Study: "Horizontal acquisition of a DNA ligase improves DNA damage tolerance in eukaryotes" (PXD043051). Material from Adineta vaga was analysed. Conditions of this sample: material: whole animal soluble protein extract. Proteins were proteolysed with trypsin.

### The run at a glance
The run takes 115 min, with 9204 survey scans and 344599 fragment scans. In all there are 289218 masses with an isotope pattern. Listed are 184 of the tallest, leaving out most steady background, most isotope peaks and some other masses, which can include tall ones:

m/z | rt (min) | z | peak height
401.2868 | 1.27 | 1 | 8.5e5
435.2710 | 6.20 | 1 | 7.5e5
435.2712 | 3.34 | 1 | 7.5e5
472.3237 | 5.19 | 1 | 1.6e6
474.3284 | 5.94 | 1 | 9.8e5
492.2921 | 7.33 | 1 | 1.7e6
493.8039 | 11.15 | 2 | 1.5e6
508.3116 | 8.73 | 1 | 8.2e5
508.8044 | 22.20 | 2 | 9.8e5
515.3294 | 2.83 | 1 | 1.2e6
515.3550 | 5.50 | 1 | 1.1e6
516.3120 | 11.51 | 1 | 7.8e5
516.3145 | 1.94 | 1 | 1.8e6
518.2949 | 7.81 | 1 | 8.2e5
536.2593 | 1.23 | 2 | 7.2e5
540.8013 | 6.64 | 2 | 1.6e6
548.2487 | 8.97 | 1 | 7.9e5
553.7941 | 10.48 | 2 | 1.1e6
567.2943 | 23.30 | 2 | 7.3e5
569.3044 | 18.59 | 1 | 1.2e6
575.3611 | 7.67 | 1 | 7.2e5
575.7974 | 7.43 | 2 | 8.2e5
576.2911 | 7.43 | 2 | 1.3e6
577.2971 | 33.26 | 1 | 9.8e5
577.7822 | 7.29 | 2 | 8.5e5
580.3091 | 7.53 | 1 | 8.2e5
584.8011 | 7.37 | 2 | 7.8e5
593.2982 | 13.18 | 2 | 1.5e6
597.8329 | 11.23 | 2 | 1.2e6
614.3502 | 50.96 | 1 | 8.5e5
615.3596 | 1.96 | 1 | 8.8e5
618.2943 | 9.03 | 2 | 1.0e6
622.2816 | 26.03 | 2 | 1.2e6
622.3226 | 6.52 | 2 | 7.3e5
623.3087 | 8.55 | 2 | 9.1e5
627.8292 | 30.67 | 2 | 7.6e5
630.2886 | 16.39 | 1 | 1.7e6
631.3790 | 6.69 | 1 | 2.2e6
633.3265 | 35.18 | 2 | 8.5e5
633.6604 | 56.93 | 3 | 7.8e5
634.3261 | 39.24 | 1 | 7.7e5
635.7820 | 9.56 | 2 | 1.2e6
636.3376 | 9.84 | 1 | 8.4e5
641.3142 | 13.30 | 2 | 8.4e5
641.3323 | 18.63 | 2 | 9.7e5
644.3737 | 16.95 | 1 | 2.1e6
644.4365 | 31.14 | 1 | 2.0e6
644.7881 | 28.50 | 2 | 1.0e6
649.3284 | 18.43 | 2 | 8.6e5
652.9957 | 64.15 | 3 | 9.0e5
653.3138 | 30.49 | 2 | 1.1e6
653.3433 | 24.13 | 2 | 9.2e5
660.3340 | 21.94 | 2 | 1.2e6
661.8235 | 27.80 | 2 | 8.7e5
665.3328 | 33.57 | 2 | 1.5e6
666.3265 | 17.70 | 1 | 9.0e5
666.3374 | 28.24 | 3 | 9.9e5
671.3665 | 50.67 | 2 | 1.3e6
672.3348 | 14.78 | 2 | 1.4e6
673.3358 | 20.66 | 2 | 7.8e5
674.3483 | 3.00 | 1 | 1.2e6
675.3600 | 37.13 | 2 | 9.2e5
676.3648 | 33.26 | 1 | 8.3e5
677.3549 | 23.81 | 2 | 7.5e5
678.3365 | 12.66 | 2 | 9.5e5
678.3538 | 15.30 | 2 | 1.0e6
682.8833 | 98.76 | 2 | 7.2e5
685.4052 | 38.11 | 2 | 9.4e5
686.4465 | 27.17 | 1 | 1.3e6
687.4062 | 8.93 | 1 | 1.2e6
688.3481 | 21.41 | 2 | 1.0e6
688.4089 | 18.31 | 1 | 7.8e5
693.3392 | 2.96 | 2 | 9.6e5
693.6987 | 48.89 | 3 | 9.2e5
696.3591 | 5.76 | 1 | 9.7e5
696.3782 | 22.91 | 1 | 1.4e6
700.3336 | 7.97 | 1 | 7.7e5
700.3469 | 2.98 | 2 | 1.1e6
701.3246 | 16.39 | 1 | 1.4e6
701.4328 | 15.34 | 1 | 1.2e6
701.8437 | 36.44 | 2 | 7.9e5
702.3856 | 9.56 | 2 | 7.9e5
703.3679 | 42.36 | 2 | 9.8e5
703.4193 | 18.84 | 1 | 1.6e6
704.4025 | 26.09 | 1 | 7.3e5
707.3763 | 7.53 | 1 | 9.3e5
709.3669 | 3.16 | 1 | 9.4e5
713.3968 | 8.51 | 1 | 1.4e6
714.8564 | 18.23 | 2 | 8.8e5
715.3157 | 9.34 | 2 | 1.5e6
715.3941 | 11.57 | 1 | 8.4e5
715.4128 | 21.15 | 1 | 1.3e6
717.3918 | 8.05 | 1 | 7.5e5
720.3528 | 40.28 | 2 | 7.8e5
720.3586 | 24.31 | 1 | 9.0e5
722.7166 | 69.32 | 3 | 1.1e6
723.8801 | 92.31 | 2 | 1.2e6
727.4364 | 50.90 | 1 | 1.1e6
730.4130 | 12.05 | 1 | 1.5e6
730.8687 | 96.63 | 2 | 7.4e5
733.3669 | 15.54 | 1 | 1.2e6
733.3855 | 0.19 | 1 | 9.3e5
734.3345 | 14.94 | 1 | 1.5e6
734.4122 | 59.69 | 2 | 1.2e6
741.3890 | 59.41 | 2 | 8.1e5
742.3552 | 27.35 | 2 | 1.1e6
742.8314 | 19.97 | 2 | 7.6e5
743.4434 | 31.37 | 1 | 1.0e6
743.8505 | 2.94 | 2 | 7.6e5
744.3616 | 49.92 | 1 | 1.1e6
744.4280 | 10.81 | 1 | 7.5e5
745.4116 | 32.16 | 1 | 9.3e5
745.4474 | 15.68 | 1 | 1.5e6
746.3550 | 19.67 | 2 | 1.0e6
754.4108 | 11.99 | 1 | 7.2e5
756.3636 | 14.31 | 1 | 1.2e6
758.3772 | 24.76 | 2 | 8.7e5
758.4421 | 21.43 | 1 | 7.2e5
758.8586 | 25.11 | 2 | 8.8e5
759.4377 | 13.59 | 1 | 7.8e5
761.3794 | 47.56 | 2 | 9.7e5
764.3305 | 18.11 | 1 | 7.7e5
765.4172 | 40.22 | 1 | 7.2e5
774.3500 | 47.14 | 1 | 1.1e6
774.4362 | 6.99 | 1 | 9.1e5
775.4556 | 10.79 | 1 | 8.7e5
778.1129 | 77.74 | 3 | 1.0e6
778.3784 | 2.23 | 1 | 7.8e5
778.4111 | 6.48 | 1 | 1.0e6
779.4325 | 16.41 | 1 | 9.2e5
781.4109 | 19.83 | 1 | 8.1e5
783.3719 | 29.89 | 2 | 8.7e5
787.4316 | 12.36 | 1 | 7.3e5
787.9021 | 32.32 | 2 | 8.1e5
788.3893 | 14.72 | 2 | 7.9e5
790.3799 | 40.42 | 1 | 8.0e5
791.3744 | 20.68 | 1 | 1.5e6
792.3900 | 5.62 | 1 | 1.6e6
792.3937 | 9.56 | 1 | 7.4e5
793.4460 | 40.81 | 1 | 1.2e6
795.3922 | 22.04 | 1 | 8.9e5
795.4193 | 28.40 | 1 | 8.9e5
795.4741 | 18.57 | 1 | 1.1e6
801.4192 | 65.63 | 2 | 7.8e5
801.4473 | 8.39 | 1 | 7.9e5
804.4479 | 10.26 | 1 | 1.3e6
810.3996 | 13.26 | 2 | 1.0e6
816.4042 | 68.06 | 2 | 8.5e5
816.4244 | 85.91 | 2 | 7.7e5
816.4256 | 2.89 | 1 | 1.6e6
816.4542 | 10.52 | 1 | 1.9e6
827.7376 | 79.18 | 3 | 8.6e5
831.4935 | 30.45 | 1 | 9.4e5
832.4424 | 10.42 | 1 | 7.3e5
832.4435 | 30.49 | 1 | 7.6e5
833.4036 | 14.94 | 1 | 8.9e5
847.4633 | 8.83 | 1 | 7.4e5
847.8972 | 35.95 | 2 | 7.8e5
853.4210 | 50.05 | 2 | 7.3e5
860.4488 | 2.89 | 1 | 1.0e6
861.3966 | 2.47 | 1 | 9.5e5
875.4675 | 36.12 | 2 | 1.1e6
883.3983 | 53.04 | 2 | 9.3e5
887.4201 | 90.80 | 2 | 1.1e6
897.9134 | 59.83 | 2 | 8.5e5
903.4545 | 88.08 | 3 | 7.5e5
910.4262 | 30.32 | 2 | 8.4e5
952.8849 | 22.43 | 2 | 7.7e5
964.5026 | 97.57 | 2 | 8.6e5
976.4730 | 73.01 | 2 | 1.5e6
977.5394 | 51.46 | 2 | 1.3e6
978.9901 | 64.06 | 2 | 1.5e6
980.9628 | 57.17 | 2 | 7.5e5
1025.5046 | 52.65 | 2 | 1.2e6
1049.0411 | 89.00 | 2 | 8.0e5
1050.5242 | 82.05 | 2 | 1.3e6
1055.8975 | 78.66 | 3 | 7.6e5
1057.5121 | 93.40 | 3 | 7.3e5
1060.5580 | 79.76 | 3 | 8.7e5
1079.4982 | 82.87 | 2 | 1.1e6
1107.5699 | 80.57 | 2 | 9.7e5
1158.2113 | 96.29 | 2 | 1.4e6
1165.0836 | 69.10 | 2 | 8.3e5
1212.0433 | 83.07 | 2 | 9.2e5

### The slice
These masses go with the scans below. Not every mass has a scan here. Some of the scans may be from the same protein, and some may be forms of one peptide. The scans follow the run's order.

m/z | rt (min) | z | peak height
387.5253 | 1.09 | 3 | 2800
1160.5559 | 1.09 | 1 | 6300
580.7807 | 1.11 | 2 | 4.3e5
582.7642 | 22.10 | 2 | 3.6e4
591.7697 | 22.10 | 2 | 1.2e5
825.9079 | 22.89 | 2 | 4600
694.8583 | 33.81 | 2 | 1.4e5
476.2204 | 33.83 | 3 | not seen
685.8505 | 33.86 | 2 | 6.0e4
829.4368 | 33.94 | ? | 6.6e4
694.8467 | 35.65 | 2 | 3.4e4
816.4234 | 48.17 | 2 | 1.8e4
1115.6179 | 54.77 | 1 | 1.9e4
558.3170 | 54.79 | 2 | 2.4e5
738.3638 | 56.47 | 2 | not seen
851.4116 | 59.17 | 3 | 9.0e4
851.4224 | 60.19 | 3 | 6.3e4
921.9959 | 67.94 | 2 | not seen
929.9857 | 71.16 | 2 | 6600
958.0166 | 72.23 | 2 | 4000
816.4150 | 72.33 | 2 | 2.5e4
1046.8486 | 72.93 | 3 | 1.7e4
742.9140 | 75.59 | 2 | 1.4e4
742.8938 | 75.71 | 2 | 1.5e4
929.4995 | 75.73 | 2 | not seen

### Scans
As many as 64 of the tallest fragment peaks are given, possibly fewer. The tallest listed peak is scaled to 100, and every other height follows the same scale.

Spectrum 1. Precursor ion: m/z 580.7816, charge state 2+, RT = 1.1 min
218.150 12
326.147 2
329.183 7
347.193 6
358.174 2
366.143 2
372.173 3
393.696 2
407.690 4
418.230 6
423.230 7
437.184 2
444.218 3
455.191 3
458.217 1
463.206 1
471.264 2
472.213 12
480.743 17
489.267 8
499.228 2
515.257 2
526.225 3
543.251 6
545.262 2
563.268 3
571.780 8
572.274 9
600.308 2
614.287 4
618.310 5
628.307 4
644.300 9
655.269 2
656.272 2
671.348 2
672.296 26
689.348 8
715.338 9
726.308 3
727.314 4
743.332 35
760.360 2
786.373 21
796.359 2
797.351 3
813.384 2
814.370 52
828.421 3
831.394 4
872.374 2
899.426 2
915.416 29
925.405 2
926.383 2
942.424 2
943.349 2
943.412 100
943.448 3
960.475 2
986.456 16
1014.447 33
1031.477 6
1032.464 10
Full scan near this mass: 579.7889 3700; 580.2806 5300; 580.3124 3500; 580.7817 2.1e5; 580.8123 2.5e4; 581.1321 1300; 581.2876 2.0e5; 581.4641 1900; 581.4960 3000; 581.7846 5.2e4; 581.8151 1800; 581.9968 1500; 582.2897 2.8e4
Best match: AEDRAEAAEAK
Match confidence: 0.99
Could also be: none
Source protein: Tropomyosin (EDS130_LOCUS1051, A0A813N2Z0, Adineta ricciae)
Peaks accounted for: 218.150 y2+ +AK | 347.193 y3+ +E | 418.230 y4+ +A | 489.267 y5+ +A | 618.310 y6+ +E | 689.348 y7+ +A | 423.230 y8++ +R | 960.475 y9+ +D | 480.743 y9++ | 545.262 y10++ +E | 472.213 b4+ | 543.251 b5+ +A | 672.296 b6+ +E | 743.332 b7+ +A | 372.173 b7++ | 814.370 b8+ +A | 407.690 b8++ | 943.412 b9+ +E | 1014.447 b10+ +A | 329.183 y3-H2O+ | 828.421 y8-NH3+ | 943.448 y9-NH3+ | 455.191 b4-NH3+ | 526.225 b5-NH3+ | 655.269 b6-NH3+ | 726.308 b7-NH3+ | 796.359 b8-H2O+ | 797.351 b8-NH3+ | 925.405 b9-H2O+ | 926.383 b9-NH3+ | 463.206 b9-H2O++ | 444.218 a4+ | 515.257 a5+ | 644.300 a6+ | 715.338 a7+ | 786.373 a8+ | 915.416 a9+ | 986.456 a10+ | 571.780 precursor-H2O++ | 572.274 precursor-NH3++

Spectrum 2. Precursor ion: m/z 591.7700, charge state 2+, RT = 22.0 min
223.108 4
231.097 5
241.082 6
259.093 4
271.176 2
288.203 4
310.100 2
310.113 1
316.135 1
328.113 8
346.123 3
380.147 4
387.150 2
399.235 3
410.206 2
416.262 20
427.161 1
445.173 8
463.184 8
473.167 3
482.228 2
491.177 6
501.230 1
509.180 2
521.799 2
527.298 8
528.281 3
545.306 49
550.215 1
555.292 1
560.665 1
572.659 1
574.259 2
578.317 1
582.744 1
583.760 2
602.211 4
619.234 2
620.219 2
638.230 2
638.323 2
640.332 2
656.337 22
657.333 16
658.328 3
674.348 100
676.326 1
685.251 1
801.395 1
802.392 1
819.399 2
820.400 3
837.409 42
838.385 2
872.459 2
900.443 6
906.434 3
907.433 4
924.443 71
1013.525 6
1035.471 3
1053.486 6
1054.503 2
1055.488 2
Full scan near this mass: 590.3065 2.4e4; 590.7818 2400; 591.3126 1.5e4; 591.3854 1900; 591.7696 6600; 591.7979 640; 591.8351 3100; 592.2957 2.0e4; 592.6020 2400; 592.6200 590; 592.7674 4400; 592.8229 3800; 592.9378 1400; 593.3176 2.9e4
Best match: EESYEEQIR
Match confidence: 0.99
Could also be: none
Source protein: Tropomyosin (EDS130_LOCUS1051, A0A813N2Z0, Adineta ricciae)
Peaks accounted for: 288.203 y2+ +IR | 416.262 y3+ +Q | 545.306 y4+ +E | 674.348 y5+ +E | 837.409 y6+ +Y | 924.443 y7+ +S | 1053.486 y8+ +E | 259.093 b2+ +EE | 346.123 b3+ +S | 638.230 b5+ +YE | 271.176 y2-NH3+ | 399.235 y3-NH3+ | 527.298 y4-H2O+ | 528.281 y4-NH3+ | 656.337 y5-H2O+ | 819.399 y6-H2O+ | 410.206 y6-H2O++ | 906.434 y7-H2O+ | 1035.471 y8-H2O+ | 241.082 b2-H2O+ | 328.113 b3-H2O+ | 491.177 b4-H2O+ | 620.219 b5-H2O+ | 231.097 a2+ | 380.147 internal ESY | 387.150 internal EEQ | 550.215 internal YEEQ | 907.433 y7-H2O+ isotope

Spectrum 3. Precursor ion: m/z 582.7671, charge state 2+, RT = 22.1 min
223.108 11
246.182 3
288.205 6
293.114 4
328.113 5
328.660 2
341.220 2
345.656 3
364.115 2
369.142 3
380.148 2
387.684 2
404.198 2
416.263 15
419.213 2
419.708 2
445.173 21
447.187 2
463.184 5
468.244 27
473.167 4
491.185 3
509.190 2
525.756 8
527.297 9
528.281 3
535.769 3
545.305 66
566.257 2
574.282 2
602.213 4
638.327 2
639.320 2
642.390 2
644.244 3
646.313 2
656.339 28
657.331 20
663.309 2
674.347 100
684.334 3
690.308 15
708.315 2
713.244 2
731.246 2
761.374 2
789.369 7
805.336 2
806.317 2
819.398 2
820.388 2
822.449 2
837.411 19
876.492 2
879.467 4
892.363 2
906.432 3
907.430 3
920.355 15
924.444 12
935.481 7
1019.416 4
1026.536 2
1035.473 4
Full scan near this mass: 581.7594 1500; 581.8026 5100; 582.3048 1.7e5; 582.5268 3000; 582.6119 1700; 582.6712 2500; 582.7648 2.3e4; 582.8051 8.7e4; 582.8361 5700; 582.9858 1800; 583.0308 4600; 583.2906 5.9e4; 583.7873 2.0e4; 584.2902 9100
Relative to scan 2, the neutral mass is about 18.01 Da lighter. Shared peaks include that scan's y2+, y3+, y4+, y5+, y6+ and y7+. Moved by the same mass: that scan's b3+ to 328.113, y8+ to 1035.473.
Best match: EE[Dehydrated]SYEEQIR
Match confidence: 0.60
Could also be: E[Dehydrated]ESYEEQIR (0.30)
Same sequence; the site is what is uncertain.
Source protein: Tropomyosin (EDS130_LOCUS1051, A0A813N2Z0, Adineta ricciae)
Fragments explained for the first candidate: 288.205 y2+ +IR | 416.263 y3+ +Q | 545.305 y4+ +E | 674.347 y5+ +E | 837.411 y6+ +Y | 419.213 y6++ | 924.444 y7+ +S | 1035.473 y8+ +E[Dehydrated] | 328.113 b3+ +EE[Dehydrated]S | 491.185 b4+ +Y | 527.297 y4-H2O+ | 528.281 y4-NH3+ | 656.339 y5-H2O+ | 657.331 y5-NH3+ | 819.398 y6-H2O+ | 820.388 y6-NH3+ | 906.432 y7-H2O+ | 907.430 y7-NH3+ | 473.167 b4-H2O+ | 602.213 b5-H2O+ | 731.246 b6-H2O+ | 463.184 a4+ | 293.114 internal YE | 380.148 internal SYE | 509.190 internal SYEE

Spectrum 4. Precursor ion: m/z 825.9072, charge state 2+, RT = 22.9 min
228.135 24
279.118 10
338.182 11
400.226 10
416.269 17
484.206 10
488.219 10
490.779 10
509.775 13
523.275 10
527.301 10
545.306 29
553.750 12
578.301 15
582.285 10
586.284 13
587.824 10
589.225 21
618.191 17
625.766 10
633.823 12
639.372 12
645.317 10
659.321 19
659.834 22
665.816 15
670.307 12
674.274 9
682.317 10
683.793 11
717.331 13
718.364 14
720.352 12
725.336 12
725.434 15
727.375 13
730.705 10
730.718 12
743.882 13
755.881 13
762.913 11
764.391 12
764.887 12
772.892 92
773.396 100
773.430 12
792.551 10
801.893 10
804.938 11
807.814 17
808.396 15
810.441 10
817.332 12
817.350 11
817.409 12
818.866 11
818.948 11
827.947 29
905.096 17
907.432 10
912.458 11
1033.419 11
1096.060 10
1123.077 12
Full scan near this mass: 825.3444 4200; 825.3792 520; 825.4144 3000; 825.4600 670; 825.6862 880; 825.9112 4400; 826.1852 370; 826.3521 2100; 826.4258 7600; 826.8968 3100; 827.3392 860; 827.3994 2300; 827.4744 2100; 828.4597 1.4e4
Best match: AIQREESYEEQIR
Match confidence: 0.25
Could also be: ALQREESYEEQIR (0.25)
Leucine and isoleucine cannot be told apart here.
Source protein: Tropomyosin (EDS130_LOCUS1051, A0A813N2Z0, Adineta ricciae), if the peptide is right
Fragments explained for the first candidate: 416.269 y3+ +QIR | 545.306 y4+ +E | 727.375 b6+ | 553.750 b9++ +SYE | 682.317 b11++ +EQ | 527.301 y4-H2O+ | 907.432 y7-NH3+ | 725.336 y11-NH3++ | 817.409 precursor-NH3++

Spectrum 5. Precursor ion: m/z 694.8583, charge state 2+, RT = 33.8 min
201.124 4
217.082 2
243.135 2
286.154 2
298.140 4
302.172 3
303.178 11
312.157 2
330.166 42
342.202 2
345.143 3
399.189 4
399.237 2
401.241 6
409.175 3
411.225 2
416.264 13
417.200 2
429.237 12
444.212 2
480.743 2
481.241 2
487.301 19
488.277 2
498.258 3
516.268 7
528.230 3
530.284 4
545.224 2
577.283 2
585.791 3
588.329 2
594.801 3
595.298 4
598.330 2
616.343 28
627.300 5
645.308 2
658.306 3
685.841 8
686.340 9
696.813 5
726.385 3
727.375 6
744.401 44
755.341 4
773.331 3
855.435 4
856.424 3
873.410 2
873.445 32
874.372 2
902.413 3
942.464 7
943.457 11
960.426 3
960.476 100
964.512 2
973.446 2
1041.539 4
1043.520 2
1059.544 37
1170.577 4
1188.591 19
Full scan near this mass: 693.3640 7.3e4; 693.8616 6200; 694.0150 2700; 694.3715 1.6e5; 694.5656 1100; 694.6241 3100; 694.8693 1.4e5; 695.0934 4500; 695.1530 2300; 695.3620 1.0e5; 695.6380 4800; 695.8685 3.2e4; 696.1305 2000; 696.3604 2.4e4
Best match: SLEVSEQEAIQR
Match confidence: 0.50
Could also be: SLEVSEQEALQR (0.50)
Leucine and isoleucine cannot be told apart here.
Source protein: Tropomyosin (EDS130_LOCUS1051, A0A813N2Z0, Adineta ricciae)
Fragments explained for the first candidate: 303.178 y2+ +QR | 416.264 y3+ +I | 487.301 y4+ +A | 616.343 y5+ +E | 744.401 y6+ +Q | 873.445 y7+ +E | 960.476 y8+ +S | 480.743 y8++ | 1059.544 y9+ +V | 530.284 y9++ | 1188.591 y10+ +E | 594.801 y10++ | 201.124 b2+ +SL | 330.166 b3+ +E | 429.237 b4+ +V | 516.268 b5+ +S | 645.308 b6+ +E | 902.413 b8+ +QE | 973.446 b9+ +A | 286.154 y2-NH3+ | 399.237 y3-NH3+ | 598.330 y5-H2O+ | 726.385 y6-H2O+ | 727.375 y6-NH3+ | 855.435 y7-H2O+ | 856.424 y7-NH3+ | 942.464 y8-H2O+ | 943.457 y8-NH3+ | 1041.539 y9-H2O+ | 1170.577 y10-H2O+ | 585.791 y10-H2O++ | 312.157 b3-H2O+ | 411.225 b4-H2O+ | 498.258 b5-H2O+ | 627.300 b6-H2O+ | 302.172 a3+ | 401.241 a4+ | 686.340 precursor-NH3++ | 217.082 internal SE | 243.135 internal LE | 342.202 internal LEV | 345.143 internal SEQ | 444.212 internal VSEQ | 481.241 y8++ isotope | 595.298 y10++ isotope

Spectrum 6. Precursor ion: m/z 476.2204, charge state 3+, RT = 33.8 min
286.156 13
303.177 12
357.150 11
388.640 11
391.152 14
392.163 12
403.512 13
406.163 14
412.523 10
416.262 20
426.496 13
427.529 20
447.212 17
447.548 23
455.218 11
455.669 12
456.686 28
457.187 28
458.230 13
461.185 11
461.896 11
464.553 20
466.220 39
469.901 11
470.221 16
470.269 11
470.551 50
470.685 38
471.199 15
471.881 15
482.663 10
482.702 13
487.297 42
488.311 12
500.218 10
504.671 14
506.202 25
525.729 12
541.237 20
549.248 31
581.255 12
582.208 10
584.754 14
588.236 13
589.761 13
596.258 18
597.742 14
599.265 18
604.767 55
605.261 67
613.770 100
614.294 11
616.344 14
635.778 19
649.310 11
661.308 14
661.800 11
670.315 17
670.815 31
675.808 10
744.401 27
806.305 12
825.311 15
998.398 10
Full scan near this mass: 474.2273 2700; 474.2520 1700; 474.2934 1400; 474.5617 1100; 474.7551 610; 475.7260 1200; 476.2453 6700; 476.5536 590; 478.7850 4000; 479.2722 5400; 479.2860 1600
Best match: SLEVSEQEAIQR, carrying a calcium ion in place of two protons (+37.947 Da) at an undetermined site
Match confidence: 0.45
Could also be: SLEVSEQEALQR, carrying a calcium ion in place of two protons (+37.947 Da) at an undetermined site (0.45)
Leucine and isoleucine cannot be told apart here.
Source protein: Tropomyosin (EDS130_LOCUS1051, A0A813N2Z0, Adineta ricciae)
Fragments explained for the first candidate: 303.177 y2+ +QR | 416.262 y3+ +I | 487.297 y4+ +A | 616.344 y5+ +E | 744.401 y6+ +Q | 549.248 y9++ +VSE[Cation:Ca] | 613.770 y10++ +E | 670.315 y11++ +L | 447.212 y11+++ | 470.269 y4-NH3+ | 604.767 y10-H2O++ | 605.261 y10-NH3++ | 661.308 y11-H2O++ | 661.800 y11-NH3++ | 470.221 precursor-H2O+++ | 470.551 precursor-NH3+++ | 447.548 y11+++ isotope

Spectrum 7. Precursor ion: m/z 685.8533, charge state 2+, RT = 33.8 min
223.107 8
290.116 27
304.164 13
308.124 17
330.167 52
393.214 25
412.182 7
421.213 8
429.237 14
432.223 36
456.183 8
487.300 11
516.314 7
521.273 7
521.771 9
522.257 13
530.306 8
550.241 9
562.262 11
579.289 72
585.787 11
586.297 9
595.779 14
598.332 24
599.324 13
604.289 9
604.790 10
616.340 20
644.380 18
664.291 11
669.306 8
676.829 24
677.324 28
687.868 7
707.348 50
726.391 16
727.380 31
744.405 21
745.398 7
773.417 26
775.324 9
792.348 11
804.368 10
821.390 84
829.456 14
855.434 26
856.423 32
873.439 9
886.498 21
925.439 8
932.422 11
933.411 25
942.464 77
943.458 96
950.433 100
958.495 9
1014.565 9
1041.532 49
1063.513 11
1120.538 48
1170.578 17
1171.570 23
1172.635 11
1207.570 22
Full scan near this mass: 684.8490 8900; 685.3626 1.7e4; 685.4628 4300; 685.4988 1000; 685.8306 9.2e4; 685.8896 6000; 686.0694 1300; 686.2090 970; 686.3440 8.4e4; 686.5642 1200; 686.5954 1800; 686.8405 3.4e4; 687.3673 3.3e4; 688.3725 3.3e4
Best match: SLEVS[Dehydrated]EQEAIQR
Match confidence: 0.55
Could also be: SLEVSE[Dehydrated]QEAIQR (0.15); SLEVSE[Dehydrated]QEALQR (0.15)
Source protein: Tropomyosin (EDS130_LOCUS1051, A0A813N2Z0, Adineta ricciae)
Fragments explained for the first candidate: 487.300 y4+ | 616.340 y5+ +E | 744.405 y6+ +Q | 873.439 y7+ +E | 942.464 y8+ +S[Dehydrated] | 1041.532 y9+ +V | 521.273 y9++ | 1170.578 y10+ +E | 585.787 y10++ | 330.167 b3+ +SLE | 429.237 b4+ +V | 598.332 y5-H2O+ | 599.324 y5-NH3+ | 726.391 y6-H2O+ | 727.380 y6-NH3+ | 855.434 y7-H2O+ | 856.423 y7-NH3+ | 925.439 y8-NH3+ | 677.324 precursor-NH3++ | 521.771 y9++ isotope

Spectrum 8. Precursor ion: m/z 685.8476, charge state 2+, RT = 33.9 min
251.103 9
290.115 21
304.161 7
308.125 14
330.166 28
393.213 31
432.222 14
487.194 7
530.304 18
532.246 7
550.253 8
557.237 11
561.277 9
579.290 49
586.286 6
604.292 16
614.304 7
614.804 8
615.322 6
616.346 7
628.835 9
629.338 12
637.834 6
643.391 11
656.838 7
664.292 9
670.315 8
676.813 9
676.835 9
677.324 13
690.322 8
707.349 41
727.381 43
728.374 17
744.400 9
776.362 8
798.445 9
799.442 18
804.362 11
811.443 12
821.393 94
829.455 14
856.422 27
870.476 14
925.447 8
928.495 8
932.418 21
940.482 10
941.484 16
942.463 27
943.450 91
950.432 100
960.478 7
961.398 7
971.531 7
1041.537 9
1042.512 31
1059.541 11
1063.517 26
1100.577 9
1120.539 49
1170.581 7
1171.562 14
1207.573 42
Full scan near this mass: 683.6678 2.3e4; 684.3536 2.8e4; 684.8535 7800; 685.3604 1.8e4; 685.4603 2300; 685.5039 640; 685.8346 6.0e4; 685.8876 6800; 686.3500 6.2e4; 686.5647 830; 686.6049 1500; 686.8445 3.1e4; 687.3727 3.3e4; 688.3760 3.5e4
Best match: SLEVS[Dehydrated]EQEAIQR
Match confidence: 0.20
Could also be: S[Dehydrated]LEVSEQEAIQR (0.10)
Same sequence; the site is what is uncertain.
Source protein: Tropomyosin (EDS130_LOCUS1051, A0A813N2Z0, Adineta ricciae), if the peptide is right
Fragments explained for the first candidate: 616.346 y5+ | 744.400 y6+ +Q | 942.463 y8+ +S[Dehydrated]E | 1041.537 y9+ +V | 1170.581 y10+ +E | 330.166 b3+ +SLE | 727.381 y6-NH3+ | 856.422 y7-NH3+ | 925.447 y8-NH3+ | 676.835 precursor-H2O++

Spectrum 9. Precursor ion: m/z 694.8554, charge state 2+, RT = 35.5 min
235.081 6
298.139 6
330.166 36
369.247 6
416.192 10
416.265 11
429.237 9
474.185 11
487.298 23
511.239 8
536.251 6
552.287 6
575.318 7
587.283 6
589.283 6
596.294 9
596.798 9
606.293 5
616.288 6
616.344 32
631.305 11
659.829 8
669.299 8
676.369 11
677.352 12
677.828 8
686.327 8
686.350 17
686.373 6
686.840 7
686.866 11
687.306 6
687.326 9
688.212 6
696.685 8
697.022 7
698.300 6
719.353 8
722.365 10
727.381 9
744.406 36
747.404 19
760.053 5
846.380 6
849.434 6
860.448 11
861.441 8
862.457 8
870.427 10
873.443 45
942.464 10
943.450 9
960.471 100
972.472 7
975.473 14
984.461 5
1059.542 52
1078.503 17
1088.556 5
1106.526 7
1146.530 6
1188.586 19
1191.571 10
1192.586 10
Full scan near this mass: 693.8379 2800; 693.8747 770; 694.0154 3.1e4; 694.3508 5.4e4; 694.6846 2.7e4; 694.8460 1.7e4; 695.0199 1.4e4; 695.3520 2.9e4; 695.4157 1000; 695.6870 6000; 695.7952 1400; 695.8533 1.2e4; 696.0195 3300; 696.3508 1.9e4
Best match: SLEVSEQEAIQR
Match confidence: 0.50
Could also be: SLEVSEQEALQR (0.50)
Leucine and isoleucine cannot be told apart here.
Source protein: Tropomyosin (EDS130_LOCUS1051, A0A813N2Z0, Adineta ricciae)
Fragments explained for the first candidate: 416.265 y3+ +IQR | 487.298 y4+ +A | 616.344 y5+ +E | 744.406 y6+ +Q | 873.443 y7+ +E | 960.471 y8+ +S | 1059.542 y9+ +V | 1188.586 y10+ +E | 330.166 b3+ +SLE | 429.237 b4+ +V | 727.381 y6-NH3+ | 942.464 y8-H2O+ | 943.450 y8-NH3+ | 686.350 precursor-NH3++ | 474.185 internal SEQE
Likely co-fragmented peptide: VVLGC[Carbamidomethyl]NATGTELR, 2+, precursor 695.36. Ions: 369.247 b4+ | 575.318 y5+ | 747.404 y7+ | 861.441 y8+

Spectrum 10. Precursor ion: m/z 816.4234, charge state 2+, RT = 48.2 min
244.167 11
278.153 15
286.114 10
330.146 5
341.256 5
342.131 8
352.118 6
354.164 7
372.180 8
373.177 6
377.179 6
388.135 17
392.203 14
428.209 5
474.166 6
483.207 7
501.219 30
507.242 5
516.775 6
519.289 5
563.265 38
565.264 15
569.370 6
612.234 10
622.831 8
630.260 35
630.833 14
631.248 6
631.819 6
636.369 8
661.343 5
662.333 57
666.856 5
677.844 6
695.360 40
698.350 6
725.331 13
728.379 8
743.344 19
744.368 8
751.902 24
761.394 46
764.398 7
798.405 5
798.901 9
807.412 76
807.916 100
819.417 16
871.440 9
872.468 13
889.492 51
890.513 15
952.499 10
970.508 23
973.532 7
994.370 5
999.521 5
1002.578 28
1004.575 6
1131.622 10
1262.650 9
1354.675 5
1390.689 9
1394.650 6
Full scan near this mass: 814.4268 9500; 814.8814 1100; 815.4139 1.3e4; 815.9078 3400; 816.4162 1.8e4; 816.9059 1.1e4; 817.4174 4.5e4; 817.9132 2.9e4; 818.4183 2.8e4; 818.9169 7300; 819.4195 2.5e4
Best match: ELEEELKVVGNNMK
Match confidence: 0.99
Could also be: none
Source protein: Tropomyosin (EDS130_LOCUS1051, A0A813N2Z0, Adineta ricciae)
Peaks accounted for: 278.153 y2+ +MK | 392.203 y3+ +N | 563.265 y5+ +GN | 662.333 y6+ +V | 761.394 y7+ +V | 889.492 y8+ +K | 1002.578 y9+ +L | 1131.622 y10+ +E | 630.833 y11++ +E | 695.360 y12++ +E | 751.902 y13++ +L | 372.180 b3+ +ELE | 501.219 b4+ +E | 630.260 b5+ +E | 743.344 b6+ +L | 871.440 b7+ +K | 970.508 b8+ +V | 1354.675 b12+ | 677.844 b12++ | 744.368 y7-NH3+ | 872.468 y8-NH3+ | 354.164 b3-H2O+ | 483.207 b4-H2O+ | 725.331 b6-H2O+ | 952.499 b8-H2O+ | 807.412 precursor-H2O++ | 807.916 precursor-NH3++ | 286.114 internal GNN | 341.256 internal LKV | 388.135 internal EEE

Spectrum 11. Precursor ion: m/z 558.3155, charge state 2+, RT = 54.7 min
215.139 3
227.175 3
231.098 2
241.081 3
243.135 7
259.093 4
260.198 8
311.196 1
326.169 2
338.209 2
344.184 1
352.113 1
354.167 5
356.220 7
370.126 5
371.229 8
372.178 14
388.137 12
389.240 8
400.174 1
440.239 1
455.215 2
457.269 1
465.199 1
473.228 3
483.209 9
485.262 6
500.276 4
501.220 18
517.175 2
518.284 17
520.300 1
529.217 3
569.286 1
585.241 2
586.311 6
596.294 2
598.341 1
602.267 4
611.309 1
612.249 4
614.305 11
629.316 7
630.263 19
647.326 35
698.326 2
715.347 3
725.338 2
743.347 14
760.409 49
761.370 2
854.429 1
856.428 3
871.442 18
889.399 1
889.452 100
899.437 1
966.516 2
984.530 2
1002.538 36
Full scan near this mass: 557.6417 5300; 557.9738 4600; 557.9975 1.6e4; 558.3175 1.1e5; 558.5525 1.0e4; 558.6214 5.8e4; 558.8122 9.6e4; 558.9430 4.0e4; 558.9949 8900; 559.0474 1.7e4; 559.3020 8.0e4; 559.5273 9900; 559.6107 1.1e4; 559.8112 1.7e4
Best match: ILELEEELK
Match confidence: 0.99
Could also be: none
Source protein: Tropomyosin (EDS130_LOCUS1051, A0A813N2Z0, Adineta ricciae)
Peaks accounted for: 260.198 y2+ +LK | 389.240 y3+ +E | 518.284 y4+ +E | 647.326 y5+ +E | 760.409 y6+ +L | 889.452 y7+ +E | 1002.538 y8+ +L | 227.175 b2+ +IL | 356.220 b3+ +E | 598.341 b5+ +LE | 856.428 b7+ +EE | 371.229 y3-H2O+ | 500.276 y4-H2O+ | 629.316 y5-H2O+ | 871.442 y7-H2O+ | 984.530 y8-H2O+ | 338.209 b3-H2O+ | 215.139 internal LE-CO | 231.098 internal EE-CO | 241.081 internal EE-H2O | 243.135 internal LE | 259.093 internal EE | 354.167 internal ELE-H2O | 370.126 internal EEE-H2O | 372.178 internal ELE | 388.137 internal EEE | 485.262 internal LELE | 501.220 internal ELEE

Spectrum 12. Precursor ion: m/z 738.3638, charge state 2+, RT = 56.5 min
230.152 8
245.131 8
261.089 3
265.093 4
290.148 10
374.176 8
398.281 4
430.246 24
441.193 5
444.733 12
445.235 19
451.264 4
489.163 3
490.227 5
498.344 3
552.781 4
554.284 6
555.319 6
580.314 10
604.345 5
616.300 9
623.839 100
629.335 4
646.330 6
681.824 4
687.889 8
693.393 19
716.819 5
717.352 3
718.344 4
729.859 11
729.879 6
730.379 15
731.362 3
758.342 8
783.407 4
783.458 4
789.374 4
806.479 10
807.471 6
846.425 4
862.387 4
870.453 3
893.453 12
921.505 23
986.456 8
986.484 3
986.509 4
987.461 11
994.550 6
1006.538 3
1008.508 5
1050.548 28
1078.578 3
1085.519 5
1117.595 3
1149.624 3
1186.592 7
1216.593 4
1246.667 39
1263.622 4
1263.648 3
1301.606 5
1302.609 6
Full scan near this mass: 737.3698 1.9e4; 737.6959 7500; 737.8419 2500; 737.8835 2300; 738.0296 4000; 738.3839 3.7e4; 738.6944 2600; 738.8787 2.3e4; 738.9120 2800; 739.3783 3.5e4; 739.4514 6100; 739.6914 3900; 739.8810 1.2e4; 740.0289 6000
Best match: IMEVDLERAEDR
Match confidence: 0.99
Could also be: none
Source protein: Tropomyosin (EDS130_LOCUS1051, A0A813N2Z0, Adineta ricciae)
Peaks accounted for: 290.148 y2+ +DR | 490.227 y4+ +AE | 646.330 y5+ +R | 444.733 y7++ +LE | 616.300 y10++ +EVD | 681.824 y11++ +M | 245.131 b2+ +IM | 374.176 b3+ +E | 986.509 b8+ | 1186.592 b10+ +AE | 1301.606 b11+ +D | 758.342 y6-NH3+ | 870.453 y7-H2O+ | 986.456 y8-NH3+ | 1085.519 y9-NH3+ | 729.859 precursor-NH3++ | 1302.609 b11+ isotope

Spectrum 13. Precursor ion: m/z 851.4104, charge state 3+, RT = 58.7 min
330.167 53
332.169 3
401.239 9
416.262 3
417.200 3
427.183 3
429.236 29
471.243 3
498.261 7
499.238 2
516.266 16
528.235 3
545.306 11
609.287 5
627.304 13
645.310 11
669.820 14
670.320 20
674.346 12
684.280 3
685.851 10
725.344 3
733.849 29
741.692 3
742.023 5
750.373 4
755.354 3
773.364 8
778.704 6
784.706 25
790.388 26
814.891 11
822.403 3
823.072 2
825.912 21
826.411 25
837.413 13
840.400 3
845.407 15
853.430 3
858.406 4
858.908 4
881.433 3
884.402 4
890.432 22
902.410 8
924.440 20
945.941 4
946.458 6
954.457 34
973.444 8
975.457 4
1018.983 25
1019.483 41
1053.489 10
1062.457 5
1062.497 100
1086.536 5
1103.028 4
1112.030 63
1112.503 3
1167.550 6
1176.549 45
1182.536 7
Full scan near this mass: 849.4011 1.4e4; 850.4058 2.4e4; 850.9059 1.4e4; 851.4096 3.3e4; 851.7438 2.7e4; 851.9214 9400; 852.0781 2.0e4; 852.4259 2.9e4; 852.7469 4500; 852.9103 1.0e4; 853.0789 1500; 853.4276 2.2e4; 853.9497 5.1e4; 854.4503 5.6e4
Best match: SLEVSEQEAIQREESYEEQIR
Match confidence: 0.50
Could also be: SLEVSEQEALQREESYEEQIR (0.50)
Leucine and isoleucine cannot be told apart here.
Source protein: Tropomyosin (EDS130_LOCUS1051, A0A813N2Z0, Adineta ricciae)
Fragments explained for the first candidate: 416.262 y3+ +QIR | 545.306 y4+ +E | 674.346 y5+ +E | 837.413 y6+ +Y | 924.440 y7+ +S | 1053.489 y8+ +E | 1182.536 y9+ +E | 669.820 y10++ +R | 733.849 y11++ +Q | 790.388 y12++ +I | 825.912 y13++ +A | 890.432 y14++ +E | 954.457 y15++ +Q | 1018.983 y16++ +E | 1062.497 y17++ +S | 1112.030 y18++ +V | 741.692 y18+++ | 1176.549 y19++ +E | 784.706 y19+++ | 822.403 y20+++ +L | 330.167 b3+ +SLE | 429.236 b4+ +V | 516.266 b5+ +S | 645.310 b6+ +E | 773.364 b7+ +Q | 902.410 b8+ +E | 973.444 b9+ +A | 1086.536 b10+ +I | 685.851 b12++ +QR | 750.373 b13++ +E | 814.891 b14++ +E | 858.406 b15++ +S | 725.344 y11-NH3++ | 881.433 y14-H2O++ | 945.941 y15-NH3++ | 1103.028 y18-H2O++ | 1167.550 y19-H2O++ | 498.261 b5-H2O+ | 627.304 b6-H2O+ | 755.354 b7-H2O+ | 884.402 b8-H2O+ | 401.239 a4+ | 845.407 precursor-H2O+++ | 670.320 y10++ isotope | 742.023 y18+++ isotope | 826.411 y13++ isotope | 858.908 b15++ isotope | 1019.483 y16++ isotope

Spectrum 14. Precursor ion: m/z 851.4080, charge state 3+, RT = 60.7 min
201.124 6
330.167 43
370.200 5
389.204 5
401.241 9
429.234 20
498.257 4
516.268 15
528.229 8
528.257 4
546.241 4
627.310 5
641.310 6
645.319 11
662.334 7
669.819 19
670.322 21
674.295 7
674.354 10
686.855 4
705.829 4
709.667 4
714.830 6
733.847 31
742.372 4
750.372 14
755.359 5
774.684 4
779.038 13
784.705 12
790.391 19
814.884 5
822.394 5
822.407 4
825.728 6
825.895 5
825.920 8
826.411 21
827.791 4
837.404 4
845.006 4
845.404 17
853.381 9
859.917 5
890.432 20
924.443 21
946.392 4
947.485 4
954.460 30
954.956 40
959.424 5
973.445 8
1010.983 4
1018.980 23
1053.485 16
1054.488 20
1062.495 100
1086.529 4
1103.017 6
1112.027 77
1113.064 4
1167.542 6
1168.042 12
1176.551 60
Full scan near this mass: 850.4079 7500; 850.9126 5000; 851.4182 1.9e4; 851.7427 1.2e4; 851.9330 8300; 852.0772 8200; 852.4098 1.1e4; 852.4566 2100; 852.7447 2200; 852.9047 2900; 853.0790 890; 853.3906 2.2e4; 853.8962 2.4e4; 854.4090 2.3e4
Best match: SLEVSEQEAIQREESYEEQIR
Match confidence: 0.50
Could also be: SLEVSEQEALQREESYEEQIR (0.50)
Leucine and isoleucine cannot be told apart here.
Source protein: Tropomyosin (EDS130_LOCUS1051, A0A813N2Z0, Adineta ricciae)
Fragments explained for the first candidate: 674.354 y5+ | 837.404 y6+ +Y | 924.443 y7+ +S | 1053.485 y8+ +E | 669.819 y10++ +RE | 733.847 y11++ +Q | 790.391 y12++ +I | 890.432 y14++ +EA | 954.460 y15++ +Q | 1018.980 y16++ +E | 1062.495 y17++ +S | 1112.027 y18++ +V | 1176.551 y19++ +E | 784.705 y19+++ | 822.394 y20+++ +L | 201.124 b2+ +SL | 330.167 b3+ +E | 429.234 b4+ +V | 516.268 b5+ +S | 973.445 b9+ | 1086.529 b10+ +I | 750.372 b13++ +QRE | 814.884 b14++ +E | 1103.017 y18-H2O++ | 1167.542 y19-H2O++ | 1168.042 y19-NH3++ | 498.257 b5-H2O+ | 755.359 b7-H2O+ | 401.241 a4+ | 845.404 precursor-H2O+++ | 670.322 y10++ isotope | 954.956 y15++ isotope | 1054.488 y8+ isotope

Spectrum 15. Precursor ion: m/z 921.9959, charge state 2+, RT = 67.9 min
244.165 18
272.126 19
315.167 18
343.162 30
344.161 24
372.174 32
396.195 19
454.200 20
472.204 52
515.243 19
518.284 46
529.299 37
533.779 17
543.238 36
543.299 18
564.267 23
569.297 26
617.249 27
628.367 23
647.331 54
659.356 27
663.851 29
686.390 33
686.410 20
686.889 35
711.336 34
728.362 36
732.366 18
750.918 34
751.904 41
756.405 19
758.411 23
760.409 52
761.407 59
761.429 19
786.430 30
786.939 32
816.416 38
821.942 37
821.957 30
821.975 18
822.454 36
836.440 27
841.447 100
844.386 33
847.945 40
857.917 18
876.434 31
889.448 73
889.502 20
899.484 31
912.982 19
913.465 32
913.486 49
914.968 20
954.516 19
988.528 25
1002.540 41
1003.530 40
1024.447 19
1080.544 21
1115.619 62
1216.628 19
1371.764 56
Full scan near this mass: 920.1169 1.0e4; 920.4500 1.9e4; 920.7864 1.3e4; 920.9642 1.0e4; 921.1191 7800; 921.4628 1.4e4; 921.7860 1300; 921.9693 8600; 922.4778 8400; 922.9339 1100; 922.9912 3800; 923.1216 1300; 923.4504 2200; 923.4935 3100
Compared with scan 11, the neutral mass is about 727.36 Da heavier. Shared peaks include that scan's y4+, y5+, y6+, y7+ and y8+. Moved by the same mass: scan 11's b2+ to 954.516 (b9+ here).
Best match: AEAAEAK[Carbamidomethyl]ILELEEELK
Match confidence: 0.90
Could also be: none
Source protein: Tropomyosin (EDS130_LOCUS1051, A0A813N2Z0, Adineta ricciae)
Peaks accounted for: 518.284 y4+ | 647.331 y5+ +E | 760.409 y6+ +L | 889.448 y7+ +E | 1002.540 y8+ +L | 1115.619 y9+ +I | 1371.764 y11+ +AK[Carbamidomethyl] | 686.390 y11++ | 750.918 y12++ +E | 786.430 y13++ +A | 821.942 y14++ +A | 272.126 b3+ +AEA | 343.162 b4+ +A | 472.204 b5+ +E | 543.238 b6+ +A | 728.362 b7+ +K[Carbamidomethyl] | 841.447 b8+ +I | 954.516 b9+ +L | 454.200 b5-H2O+ | 711.336 b7-NH3+ | 533.779 b10-NH3++ | 315.167 a4+ | 515.243 a6+ | 912.982 precursor-H2O++ | 913.465 precursor-NH3++ | 372.174 internal ELE | 686.889 y11++ isotope | 786.939 y13++ isotope

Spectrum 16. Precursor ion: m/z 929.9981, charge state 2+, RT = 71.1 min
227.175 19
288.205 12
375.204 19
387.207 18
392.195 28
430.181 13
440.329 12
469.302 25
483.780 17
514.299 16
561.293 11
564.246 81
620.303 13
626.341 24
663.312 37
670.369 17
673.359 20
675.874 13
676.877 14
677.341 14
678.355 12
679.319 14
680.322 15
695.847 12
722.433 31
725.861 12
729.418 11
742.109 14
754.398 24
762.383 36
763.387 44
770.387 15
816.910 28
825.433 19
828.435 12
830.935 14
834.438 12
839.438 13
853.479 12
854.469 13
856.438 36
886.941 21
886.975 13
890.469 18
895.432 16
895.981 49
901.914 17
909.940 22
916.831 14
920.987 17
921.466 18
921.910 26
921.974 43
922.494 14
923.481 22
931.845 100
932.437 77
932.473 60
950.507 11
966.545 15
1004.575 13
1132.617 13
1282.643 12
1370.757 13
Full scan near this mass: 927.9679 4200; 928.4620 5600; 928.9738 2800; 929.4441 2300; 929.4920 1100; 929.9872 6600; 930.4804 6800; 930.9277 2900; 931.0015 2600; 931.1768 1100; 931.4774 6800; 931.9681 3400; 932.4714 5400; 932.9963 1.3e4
Against scan 11, the neutral mass is about 743.37 Da heavier. Recurring here: scan 11's b2+ and b7+. Shifted by that mass: scan 11's y3+ to 1132.617 (y10+ here).
Best match: ILELEEELKVVGN[Deamidated]NMK
Match confidence: 0.95
Could also be: none
Source protein: Tropomyosin (EDS130_LOCUS1051, A0A813N2Z0, Adineta ricciae)
Peaks accounted for: 392.195 y3+ +NMK | 564.246 y5+ +GN[Deamidated] | 663.312 y6+ +V | 762.383 y7+ +V | 890.469 y8+ +K | 1132.617 y10+ +EL | 695.847 y12++ +EE | 816.910 y14++ +EL | 227.175 b2+ +IL | 469.302 b4+ +EL | 856.438 b7+ +EEE | 676.877 b12++ | 828.435 a7+ | 920.987 precursor-H2O++

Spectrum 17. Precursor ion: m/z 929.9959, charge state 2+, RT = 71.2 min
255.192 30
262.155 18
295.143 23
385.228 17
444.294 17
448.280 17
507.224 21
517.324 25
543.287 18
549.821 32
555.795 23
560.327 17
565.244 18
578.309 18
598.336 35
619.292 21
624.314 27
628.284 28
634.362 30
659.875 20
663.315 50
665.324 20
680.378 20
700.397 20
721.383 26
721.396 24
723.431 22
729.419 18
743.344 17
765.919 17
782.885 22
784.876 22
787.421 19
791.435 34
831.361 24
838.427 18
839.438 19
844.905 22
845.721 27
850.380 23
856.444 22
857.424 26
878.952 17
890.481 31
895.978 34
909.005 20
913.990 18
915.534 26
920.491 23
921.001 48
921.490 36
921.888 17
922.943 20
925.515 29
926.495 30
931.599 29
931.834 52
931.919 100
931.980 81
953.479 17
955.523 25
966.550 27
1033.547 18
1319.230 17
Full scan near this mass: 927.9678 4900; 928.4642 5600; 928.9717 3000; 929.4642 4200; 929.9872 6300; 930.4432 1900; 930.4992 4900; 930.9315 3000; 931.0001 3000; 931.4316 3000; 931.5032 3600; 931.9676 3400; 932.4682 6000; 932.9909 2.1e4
Best match: no confident match

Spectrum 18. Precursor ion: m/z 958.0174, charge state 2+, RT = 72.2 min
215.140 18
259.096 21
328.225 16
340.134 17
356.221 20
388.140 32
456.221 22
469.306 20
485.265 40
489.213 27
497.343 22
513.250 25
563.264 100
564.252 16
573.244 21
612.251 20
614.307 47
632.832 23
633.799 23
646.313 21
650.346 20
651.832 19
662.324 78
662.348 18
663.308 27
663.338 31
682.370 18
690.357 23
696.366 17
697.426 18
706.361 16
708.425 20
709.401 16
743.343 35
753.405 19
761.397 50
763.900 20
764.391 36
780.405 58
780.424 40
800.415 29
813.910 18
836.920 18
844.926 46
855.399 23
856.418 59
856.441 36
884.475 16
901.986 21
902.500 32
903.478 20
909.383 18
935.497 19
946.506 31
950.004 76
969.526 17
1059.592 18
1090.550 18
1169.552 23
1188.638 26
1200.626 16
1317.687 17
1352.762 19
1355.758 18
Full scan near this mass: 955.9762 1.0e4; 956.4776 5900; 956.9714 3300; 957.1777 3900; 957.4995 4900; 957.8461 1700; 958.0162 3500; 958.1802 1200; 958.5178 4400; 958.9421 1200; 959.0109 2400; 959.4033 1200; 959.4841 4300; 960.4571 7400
Compared with scan 16, the neutral mass is about 56.04 Da heavier. The peaks in common include that scan's b4+ and b7+. Shifted by that mass, divided by the ion's charge: scan 16's y8+ to 946.506, y10+ to 1188.638, y14++ to 844.926.
Best match: ILELEEELK[Carbamidomethyl]VVGNNMK
Match confidence: 0.90
Could also be: none
Source protein: Tropomyosin (EDS130_LOCUS1051, A0A813N2Z0, Adineta ricciae)
Peaks accounted for: 563.264 y5+ | 662.324 y6+ +V | 761.397 y7+ +V | 946.506 y8+ +K[Carbamidomethyl] | 1059.592 y9+ +L | 1188.638 y10+ +E | 1317.687 y11+ +E | 780.405 y13++ +LE | 844.926 y14++ +E | 356.221 b3+ +ILE | 469.306 b4+ +L | 856.441 b7+ +EEE | 969.526 b8+ +L | 1352.762 b11+ +K[Carbamidomethyl]VV | 489.213 y4-NH3+ | 650.346 y11-H2O++ | 753.405 b13-H2O++ | 328.225 a3+ | 497.343 internal LK[Carbamidomethyl]VV

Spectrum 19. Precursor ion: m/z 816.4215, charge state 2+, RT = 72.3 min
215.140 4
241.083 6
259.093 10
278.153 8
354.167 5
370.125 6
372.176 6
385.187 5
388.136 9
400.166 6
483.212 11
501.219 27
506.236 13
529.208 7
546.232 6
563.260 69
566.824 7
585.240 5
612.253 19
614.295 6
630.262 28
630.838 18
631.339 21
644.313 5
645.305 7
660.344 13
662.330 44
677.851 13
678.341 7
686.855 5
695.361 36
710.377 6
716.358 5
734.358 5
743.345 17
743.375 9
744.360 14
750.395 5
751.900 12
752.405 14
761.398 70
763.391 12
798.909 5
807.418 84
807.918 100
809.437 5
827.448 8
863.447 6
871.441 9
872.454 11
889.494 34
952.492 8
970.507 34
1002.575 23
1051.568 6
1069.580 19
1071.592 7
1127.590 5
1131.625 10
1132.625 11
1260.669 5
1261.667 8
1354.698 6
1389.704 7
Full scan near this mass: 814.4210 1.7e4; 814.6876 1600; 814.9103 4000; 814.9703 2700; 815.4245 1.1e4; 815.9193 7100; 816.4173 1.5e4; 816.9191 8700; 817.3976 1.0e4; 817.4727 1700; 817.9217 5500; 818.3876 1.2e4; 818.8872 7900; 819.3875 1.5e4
The same precursor as scan 10, but 24 min later. The peaks in common include scan 10's y6+, y7+, y8+, y9+, y10+, y11++, y12++ and y13++.
Best match: ELEEELKVVGNNMK
Match confidence: 0.99
Could also be: none
Source protein: Tropomyosin (EDS130_LOCUS1051, A0A813N2Z0, Adineta ricciae)
Peaks accounted for: 278.153 y2+ +MK | 506.236 y4+ +NN | 563.260 y5+ +G | 662.330 y6+ +V | 761.398 y7+ +V | 889.494 y8+ +K | 1002.575 y9+ +L | 1131.625 y10+ +E | 1260.669 y11+ +E | 630.838 y11++ | 1389.704 y12+ +E | 695.361 y12++ | 751.900 y13++ +L | 372.176 b3+ +ELE | 501.219 b4+ +E | 630.262 b5+ +E | 743.345 b6+ +L | 871.441 b7+ +K | 970.507 b8+ +V | 1069.580 b9+ +V | 1354.698 b12+ +GNN | 677.851 b12++ | 743.375 b13++ +M | 546.232 y5-NH3+ | 645.305 y6-NH3+ | 354.167 b3-H2O+ | 483.212 b4-H2O+ | 612.253 b5-H2O+ | 952.492 b8-H2O+ | 1051.568 b9-H2O+ | 734.358 b13-H2O++ | 215.140 a2+ | 807.418 precursor-H2O++ | 241.083 internal EE-H2O | 259.093 internal EE | 370.125 internal EEE-H2O | 388.136 internal EEE | 631.339 y11++ isotope | 752.405 y13++ isotope | 807.918 precursor-H2O++ isotope | 1132.625 y10+ isotope

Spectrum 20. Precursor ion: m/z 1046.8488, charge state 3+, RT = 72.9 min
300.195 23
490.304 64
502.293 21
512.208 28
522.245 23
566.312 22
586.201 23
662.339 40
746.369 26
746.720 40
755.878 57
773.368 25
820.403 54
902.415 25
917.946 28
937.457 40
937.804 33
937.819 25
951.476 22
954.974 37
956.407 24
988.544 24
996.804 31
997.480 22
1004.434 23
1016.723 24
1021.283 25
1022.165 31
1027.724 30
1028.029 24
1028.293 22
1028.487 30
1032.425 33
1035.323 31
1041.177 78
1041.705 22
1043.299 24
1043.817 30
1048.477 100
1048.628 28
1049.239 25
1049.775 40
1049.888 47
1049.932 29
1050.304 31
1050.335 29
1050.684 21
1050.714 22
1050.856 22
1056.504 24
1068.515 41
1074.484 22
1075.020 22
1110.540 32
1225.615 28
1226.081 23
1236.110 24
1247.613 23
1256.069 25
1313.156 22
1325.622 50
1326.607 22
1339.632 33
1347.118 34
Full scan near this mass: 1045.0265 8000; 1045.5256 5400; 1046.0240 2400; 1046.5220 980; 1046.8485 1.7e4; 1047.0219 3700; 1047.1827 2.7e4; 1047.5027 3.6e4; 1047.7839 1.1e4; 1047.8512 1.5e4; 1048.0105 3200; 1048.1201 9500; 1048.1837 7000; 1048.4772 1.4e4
Best match: SLEVSEQEAIQREESYEEQIRDLTTR
Match confidence: 0.90
Could also be: none
Source protein: Tropomyosin (EDS130_LOCUS1051, A0A813N2Z0, Adineta ricciae)
Peaks accounted for: 490.304 y4+ | 566.312 y9++ | 755.878 y12++ +SYE | 820.403 y13++ +E | 1247.613 y20++ | 773.368 b7+ | 902.415 b8+ +E | 1075.020 y17-NH3++ | 1110.540 y18-NH3++ | 1068.515 b10-H2O+ | 1041.177 precursor-NH3+++

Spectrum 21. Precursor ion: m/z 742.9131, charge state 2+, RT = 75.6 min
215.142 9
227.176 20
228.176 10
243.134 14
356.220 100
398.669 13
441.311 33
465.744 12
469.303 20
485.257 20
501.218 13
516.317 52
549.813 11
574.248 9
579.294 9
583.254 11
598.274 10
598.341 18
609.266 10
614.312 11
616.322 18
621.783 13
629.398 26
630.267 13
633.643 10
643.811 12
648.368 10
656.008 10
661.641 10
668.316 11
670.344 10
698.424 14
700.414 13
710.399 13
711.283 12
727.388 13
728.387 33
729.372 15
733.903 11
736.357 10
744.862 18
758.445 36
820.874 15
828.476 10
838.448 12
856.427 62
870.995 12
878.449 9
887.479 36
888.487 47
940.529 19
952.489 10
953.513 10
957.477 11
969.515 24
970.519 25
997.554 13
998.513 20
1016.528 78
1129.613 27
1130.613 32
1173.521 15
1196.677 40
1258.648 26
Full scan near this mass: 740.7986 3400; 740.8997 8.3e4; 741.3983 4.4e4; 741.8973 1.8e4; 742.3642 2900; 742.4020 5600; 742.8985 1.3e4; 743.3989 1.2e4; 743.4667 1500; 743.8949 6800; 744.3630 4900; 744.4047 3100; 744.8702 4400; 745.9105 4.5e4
Compared with scan 11, the neutral mass is about 369.20 Da heavier. The peaks in common include that scan's b2+, b3+, b5+ and b7+. Shifted by that mass: scan 11's y2+ to 629.398 (y6+ here), y3+ to 758.445 (y7+ here), y4+ to 887.479 (y8+ here), y5+ to 1016.528 (y9+ here), y6+ to 1129.613 (y10+ here).
Best match: ILELEEELKVVGN
Match confidence: 0.99
Could also be: none
Source protein: Tropomyosin (EDS130_LOCUS1051, A0A813N2Z0, Adineta ricciae)
Peaks accounted for: 516.317 y5+ | 629.398 y6+ +L | 758.445 y7+ +E | 887.479 y8+ +E | 1016.528 y9+ +E | 1129.613 y10+ +L | 1258.648 y11+ +E | 227.176 b2+ +IL | 356.220 b3+ +E | 469.303 b4+ +L | 598.341 b5+ +E | 727.388 b6+ +E | 856.427 b7+ +E | 969.515 b8+ +L | 1196.677 b10+ +KV | 648.368 b11++ +V | 998.513 y9-H2O+ | 441.311 a4+ | 733.903 precursor-H2O++ | 243.134 internal LE | 485.257 internal LELE | 501.218 internal ELEE | 970.519 b8+ isotope | 1130.613 y10+ isotope

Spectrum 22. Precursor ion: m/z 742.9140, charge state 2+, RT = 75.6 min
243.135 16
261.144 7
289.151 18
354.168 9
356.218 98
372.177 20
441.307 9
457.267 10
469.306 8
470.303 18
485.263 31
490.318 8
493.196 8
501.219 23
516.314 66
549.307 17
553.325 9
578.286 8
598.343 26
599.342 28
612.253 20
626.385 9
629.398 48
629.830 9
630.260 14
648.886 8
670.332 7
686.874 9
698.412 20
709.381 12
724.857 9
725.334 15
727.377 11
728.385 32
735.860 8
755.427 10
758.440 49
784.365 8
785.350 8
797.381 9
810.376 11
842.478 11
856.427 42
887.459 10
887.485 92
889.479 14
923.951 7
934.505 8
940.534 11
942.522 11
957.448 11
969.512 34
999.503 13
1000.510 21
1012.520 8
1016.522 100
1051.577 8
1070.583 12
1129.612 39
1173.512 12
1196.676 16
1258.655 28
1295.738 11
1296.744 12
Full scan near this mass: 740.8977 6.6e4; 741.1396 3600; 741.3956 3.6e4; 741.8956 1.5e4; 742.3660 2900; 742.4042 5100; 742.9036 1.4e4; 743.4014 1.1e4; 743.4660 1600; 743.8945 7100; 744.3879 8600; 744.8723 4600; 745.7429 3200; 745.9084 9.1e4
The same precursor as scan 21 and at about the same time. Recurring here: scan 21's b10+, y5+, y6+, y7+, y8+, y9+, y10+ and y11+.
Best match: ILELEEELKVVGN
Match confidence: 0.99
Could also be: none
Source protein: Tropomyosin (EDS130_LOCUS1051, A0A813N2Z0, Adineta ricciae)
Peaks accounted for: 289.151 y3+ +VGN | 516.314 y5+ +KV | 629.398 y6+ +L | 758.440 y7+ +E | 887.485 y8+ +E | 1016.522 y9+ +E | 1129.612 y10+ +L | 1258.655 y11+ +E | 629.830 y11++ | 356.218 b3+ +ILE | 469.306 b4+ +L | 598.343 b5+ +E | 727.377 b6+ +E | 856.427 b7+ +E | 969.512 b8+ +L | 549.307 b9++ +K | 1196.676 b10+ +V | 1295.738 b11+ +V | 999.503 y9-NH3+ | 709.381 b6-H2O+ | 441.307 a4+ | 243.135 internal LE | 354.168 internal ELE-H2O | 372.177 internal ELE | 485.263 internal LELE | 501.219 internal ELEE | 1296.744 b11+ isotope

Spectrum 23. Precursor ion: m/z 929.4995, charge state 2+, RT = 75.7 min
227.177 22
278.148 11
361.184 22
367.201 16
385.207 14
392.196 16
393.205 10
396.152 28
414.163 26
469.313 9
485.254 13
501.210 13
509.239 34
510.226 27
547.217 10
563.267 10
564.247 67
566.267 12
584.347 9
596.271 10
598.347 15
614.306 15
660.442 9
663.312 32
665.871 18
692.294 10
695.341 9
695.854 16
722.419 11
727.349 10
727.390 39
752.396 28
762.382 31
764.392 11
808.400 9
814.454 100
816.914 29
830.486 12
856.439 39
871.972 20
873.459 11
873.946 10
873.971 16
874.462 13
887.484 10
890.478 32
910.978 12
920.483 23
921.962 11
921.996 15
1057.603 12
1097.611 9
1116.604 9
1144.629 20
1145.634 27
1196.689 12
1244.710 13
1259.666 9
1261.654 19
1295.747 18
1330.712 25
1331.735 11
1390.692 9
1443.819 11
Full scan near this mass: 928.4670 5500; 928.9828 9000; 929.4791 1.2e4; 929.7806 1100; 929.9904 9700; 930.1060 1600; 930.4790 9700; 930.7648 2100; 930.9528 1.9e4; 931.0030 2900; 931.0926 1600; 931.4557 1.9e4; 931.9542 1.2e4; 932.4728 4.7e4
Compared with scan 18, the neutral mass is about 57.04 Da lighter. Recurring here: that scan's b7+ and y5+. Shifted by that mass: scan 18's b11+ to 1295.747.
Best match: ILELEEELKVVGNNMK
Match confidence: 0.99
Could also be: none
Source protein: Tropomyosin (EDS130_LOCUS1051, A0A813N2Z0, Adineta ricciae)
Peaks accounted for: 278.148 y2+ +MK | 392.196 y3+ +N | 563.267 y5+ +GN | 227.177 b2+ +IL | 598.347 b5+ +ELE | 727.390 b6+ +E | 856.439 b7+ +E | 1097.611 b9+ +LK | 1196.689 b10+ +V | 1295.747 b11+ +V | 920.483 precursor-H2O++

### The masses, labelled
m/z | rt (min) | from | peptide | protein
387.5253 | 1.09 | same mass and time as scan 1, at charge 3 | AEDRAEAAEAK | Tropomyosin (A0A813N2Z0)
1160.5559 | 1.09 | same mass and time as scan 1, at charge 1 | AEDRAEAAEAK | Tropomyosin (A0A813N2Z0)
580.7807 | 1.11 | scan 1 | AEDRAEAAEAK | Tropomyosin (A0A813N2Z0)
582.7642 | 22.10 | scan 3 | EE[Dehydrated]SYEEQIR (site uncertain) | Tropomyosin (A0A813N2Z0)
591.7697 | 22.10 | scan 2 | EESYEEQIR | Tropomyosin (A0A813N2Z0)
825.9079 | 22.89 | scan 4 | AIQREESYEEQIR (only a guess) | Tropomyosin (A0A813N2Z0), if the peptide is right
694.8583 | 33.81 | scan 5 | SLEVSEQEAIQR (I or L uncertain) | Tropomyosin (A0A813N2Z0)
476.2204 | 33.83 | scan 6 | SLEVSEQEAIQR and a calcium ion in place of two protons (+37.947 Da), position not fixed by the fragments (I or L uncertain) | Tropomyosin (A0A813N2Z0)
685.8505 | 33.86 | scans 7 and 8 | SLEVS[Dehydrated]EQEAIQR (site uncertain) | Tropomyosin (A0A813N2Z0)
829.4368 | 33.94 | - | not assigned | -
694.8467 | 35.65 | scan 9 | SLEVSEQEAIQR (I or L uncertain) | Tropomyosin (A0A813N2Z0)
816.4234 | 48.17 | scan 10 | ELEEELKVVGNNMK | Tropomyosin (A0A813N2Z0)
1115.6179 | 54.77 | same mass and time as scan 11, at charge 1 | ILELEEELK | Tropomyosin (A0A813N2Z0)
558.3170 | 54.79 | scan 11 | ILELEEELK | Tropomyosin (A0A813N2Z0)
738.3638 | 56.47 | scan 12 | IMEVDLERAEDR | Tropomyosin (A0A813N2Z0)
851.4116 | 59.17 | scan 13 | SLEVSEQEAIQREESYEEQIR (I or L uncertain) | Tropomyosin (A0A813N2Z0)
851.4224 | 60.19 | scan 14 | SLEVSEQEAIQREESYEEQIR (I or L uncertain) | Tropomyosin (A0A813N2Z0)
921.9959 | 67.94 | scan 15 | AEAAEAK[Carbamidomethyl]ILELEEELK | Tropomyosin (A0A813N2Z0)
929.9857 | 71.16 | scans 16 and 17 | ILELEEELKVVGN[Deamidated]NMK | Tropomyosin (A0A813N2Z0)
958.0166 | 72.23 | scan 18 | ILELEEELK[Carbamidomethyl]VVGNNMK | Tropomyosin (A0A813N2Z0)
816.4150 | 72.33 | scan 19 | ELEEELKVVGNNMK | Tropomyosin (A0A813N2Z0)
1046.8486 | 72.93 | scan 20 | SLEVSEQEAIQREESYEEQIRDLTTR | Tropomyosin (A0A813N2Z0)
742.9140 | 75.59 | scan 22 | ILELEEELKVVGN | Tropomyosin (A0A813N2Z0)
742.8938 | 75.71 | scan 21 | ILELEEELKVVGN | Tropomyosin (A0A813N2Z0)
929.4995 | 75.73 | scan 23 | ILELEEELKVVGNNMK | Tropomyosin (A0A813N2Z0)

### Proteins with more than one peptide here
- Scans 1, 2, 3, 5, 6, 7, 9, 10, 11, 12, 13, 14, 15, 16, 18, 19, 20, 21, 22 and 23: 11 peptides of Tropomyosin (EDS130_LOCUS1051, A0A813N2Z0, Adineta ricciae). These scans cover residues 181-241 of its 294 residues. Scans 4 and 8 may belong here too.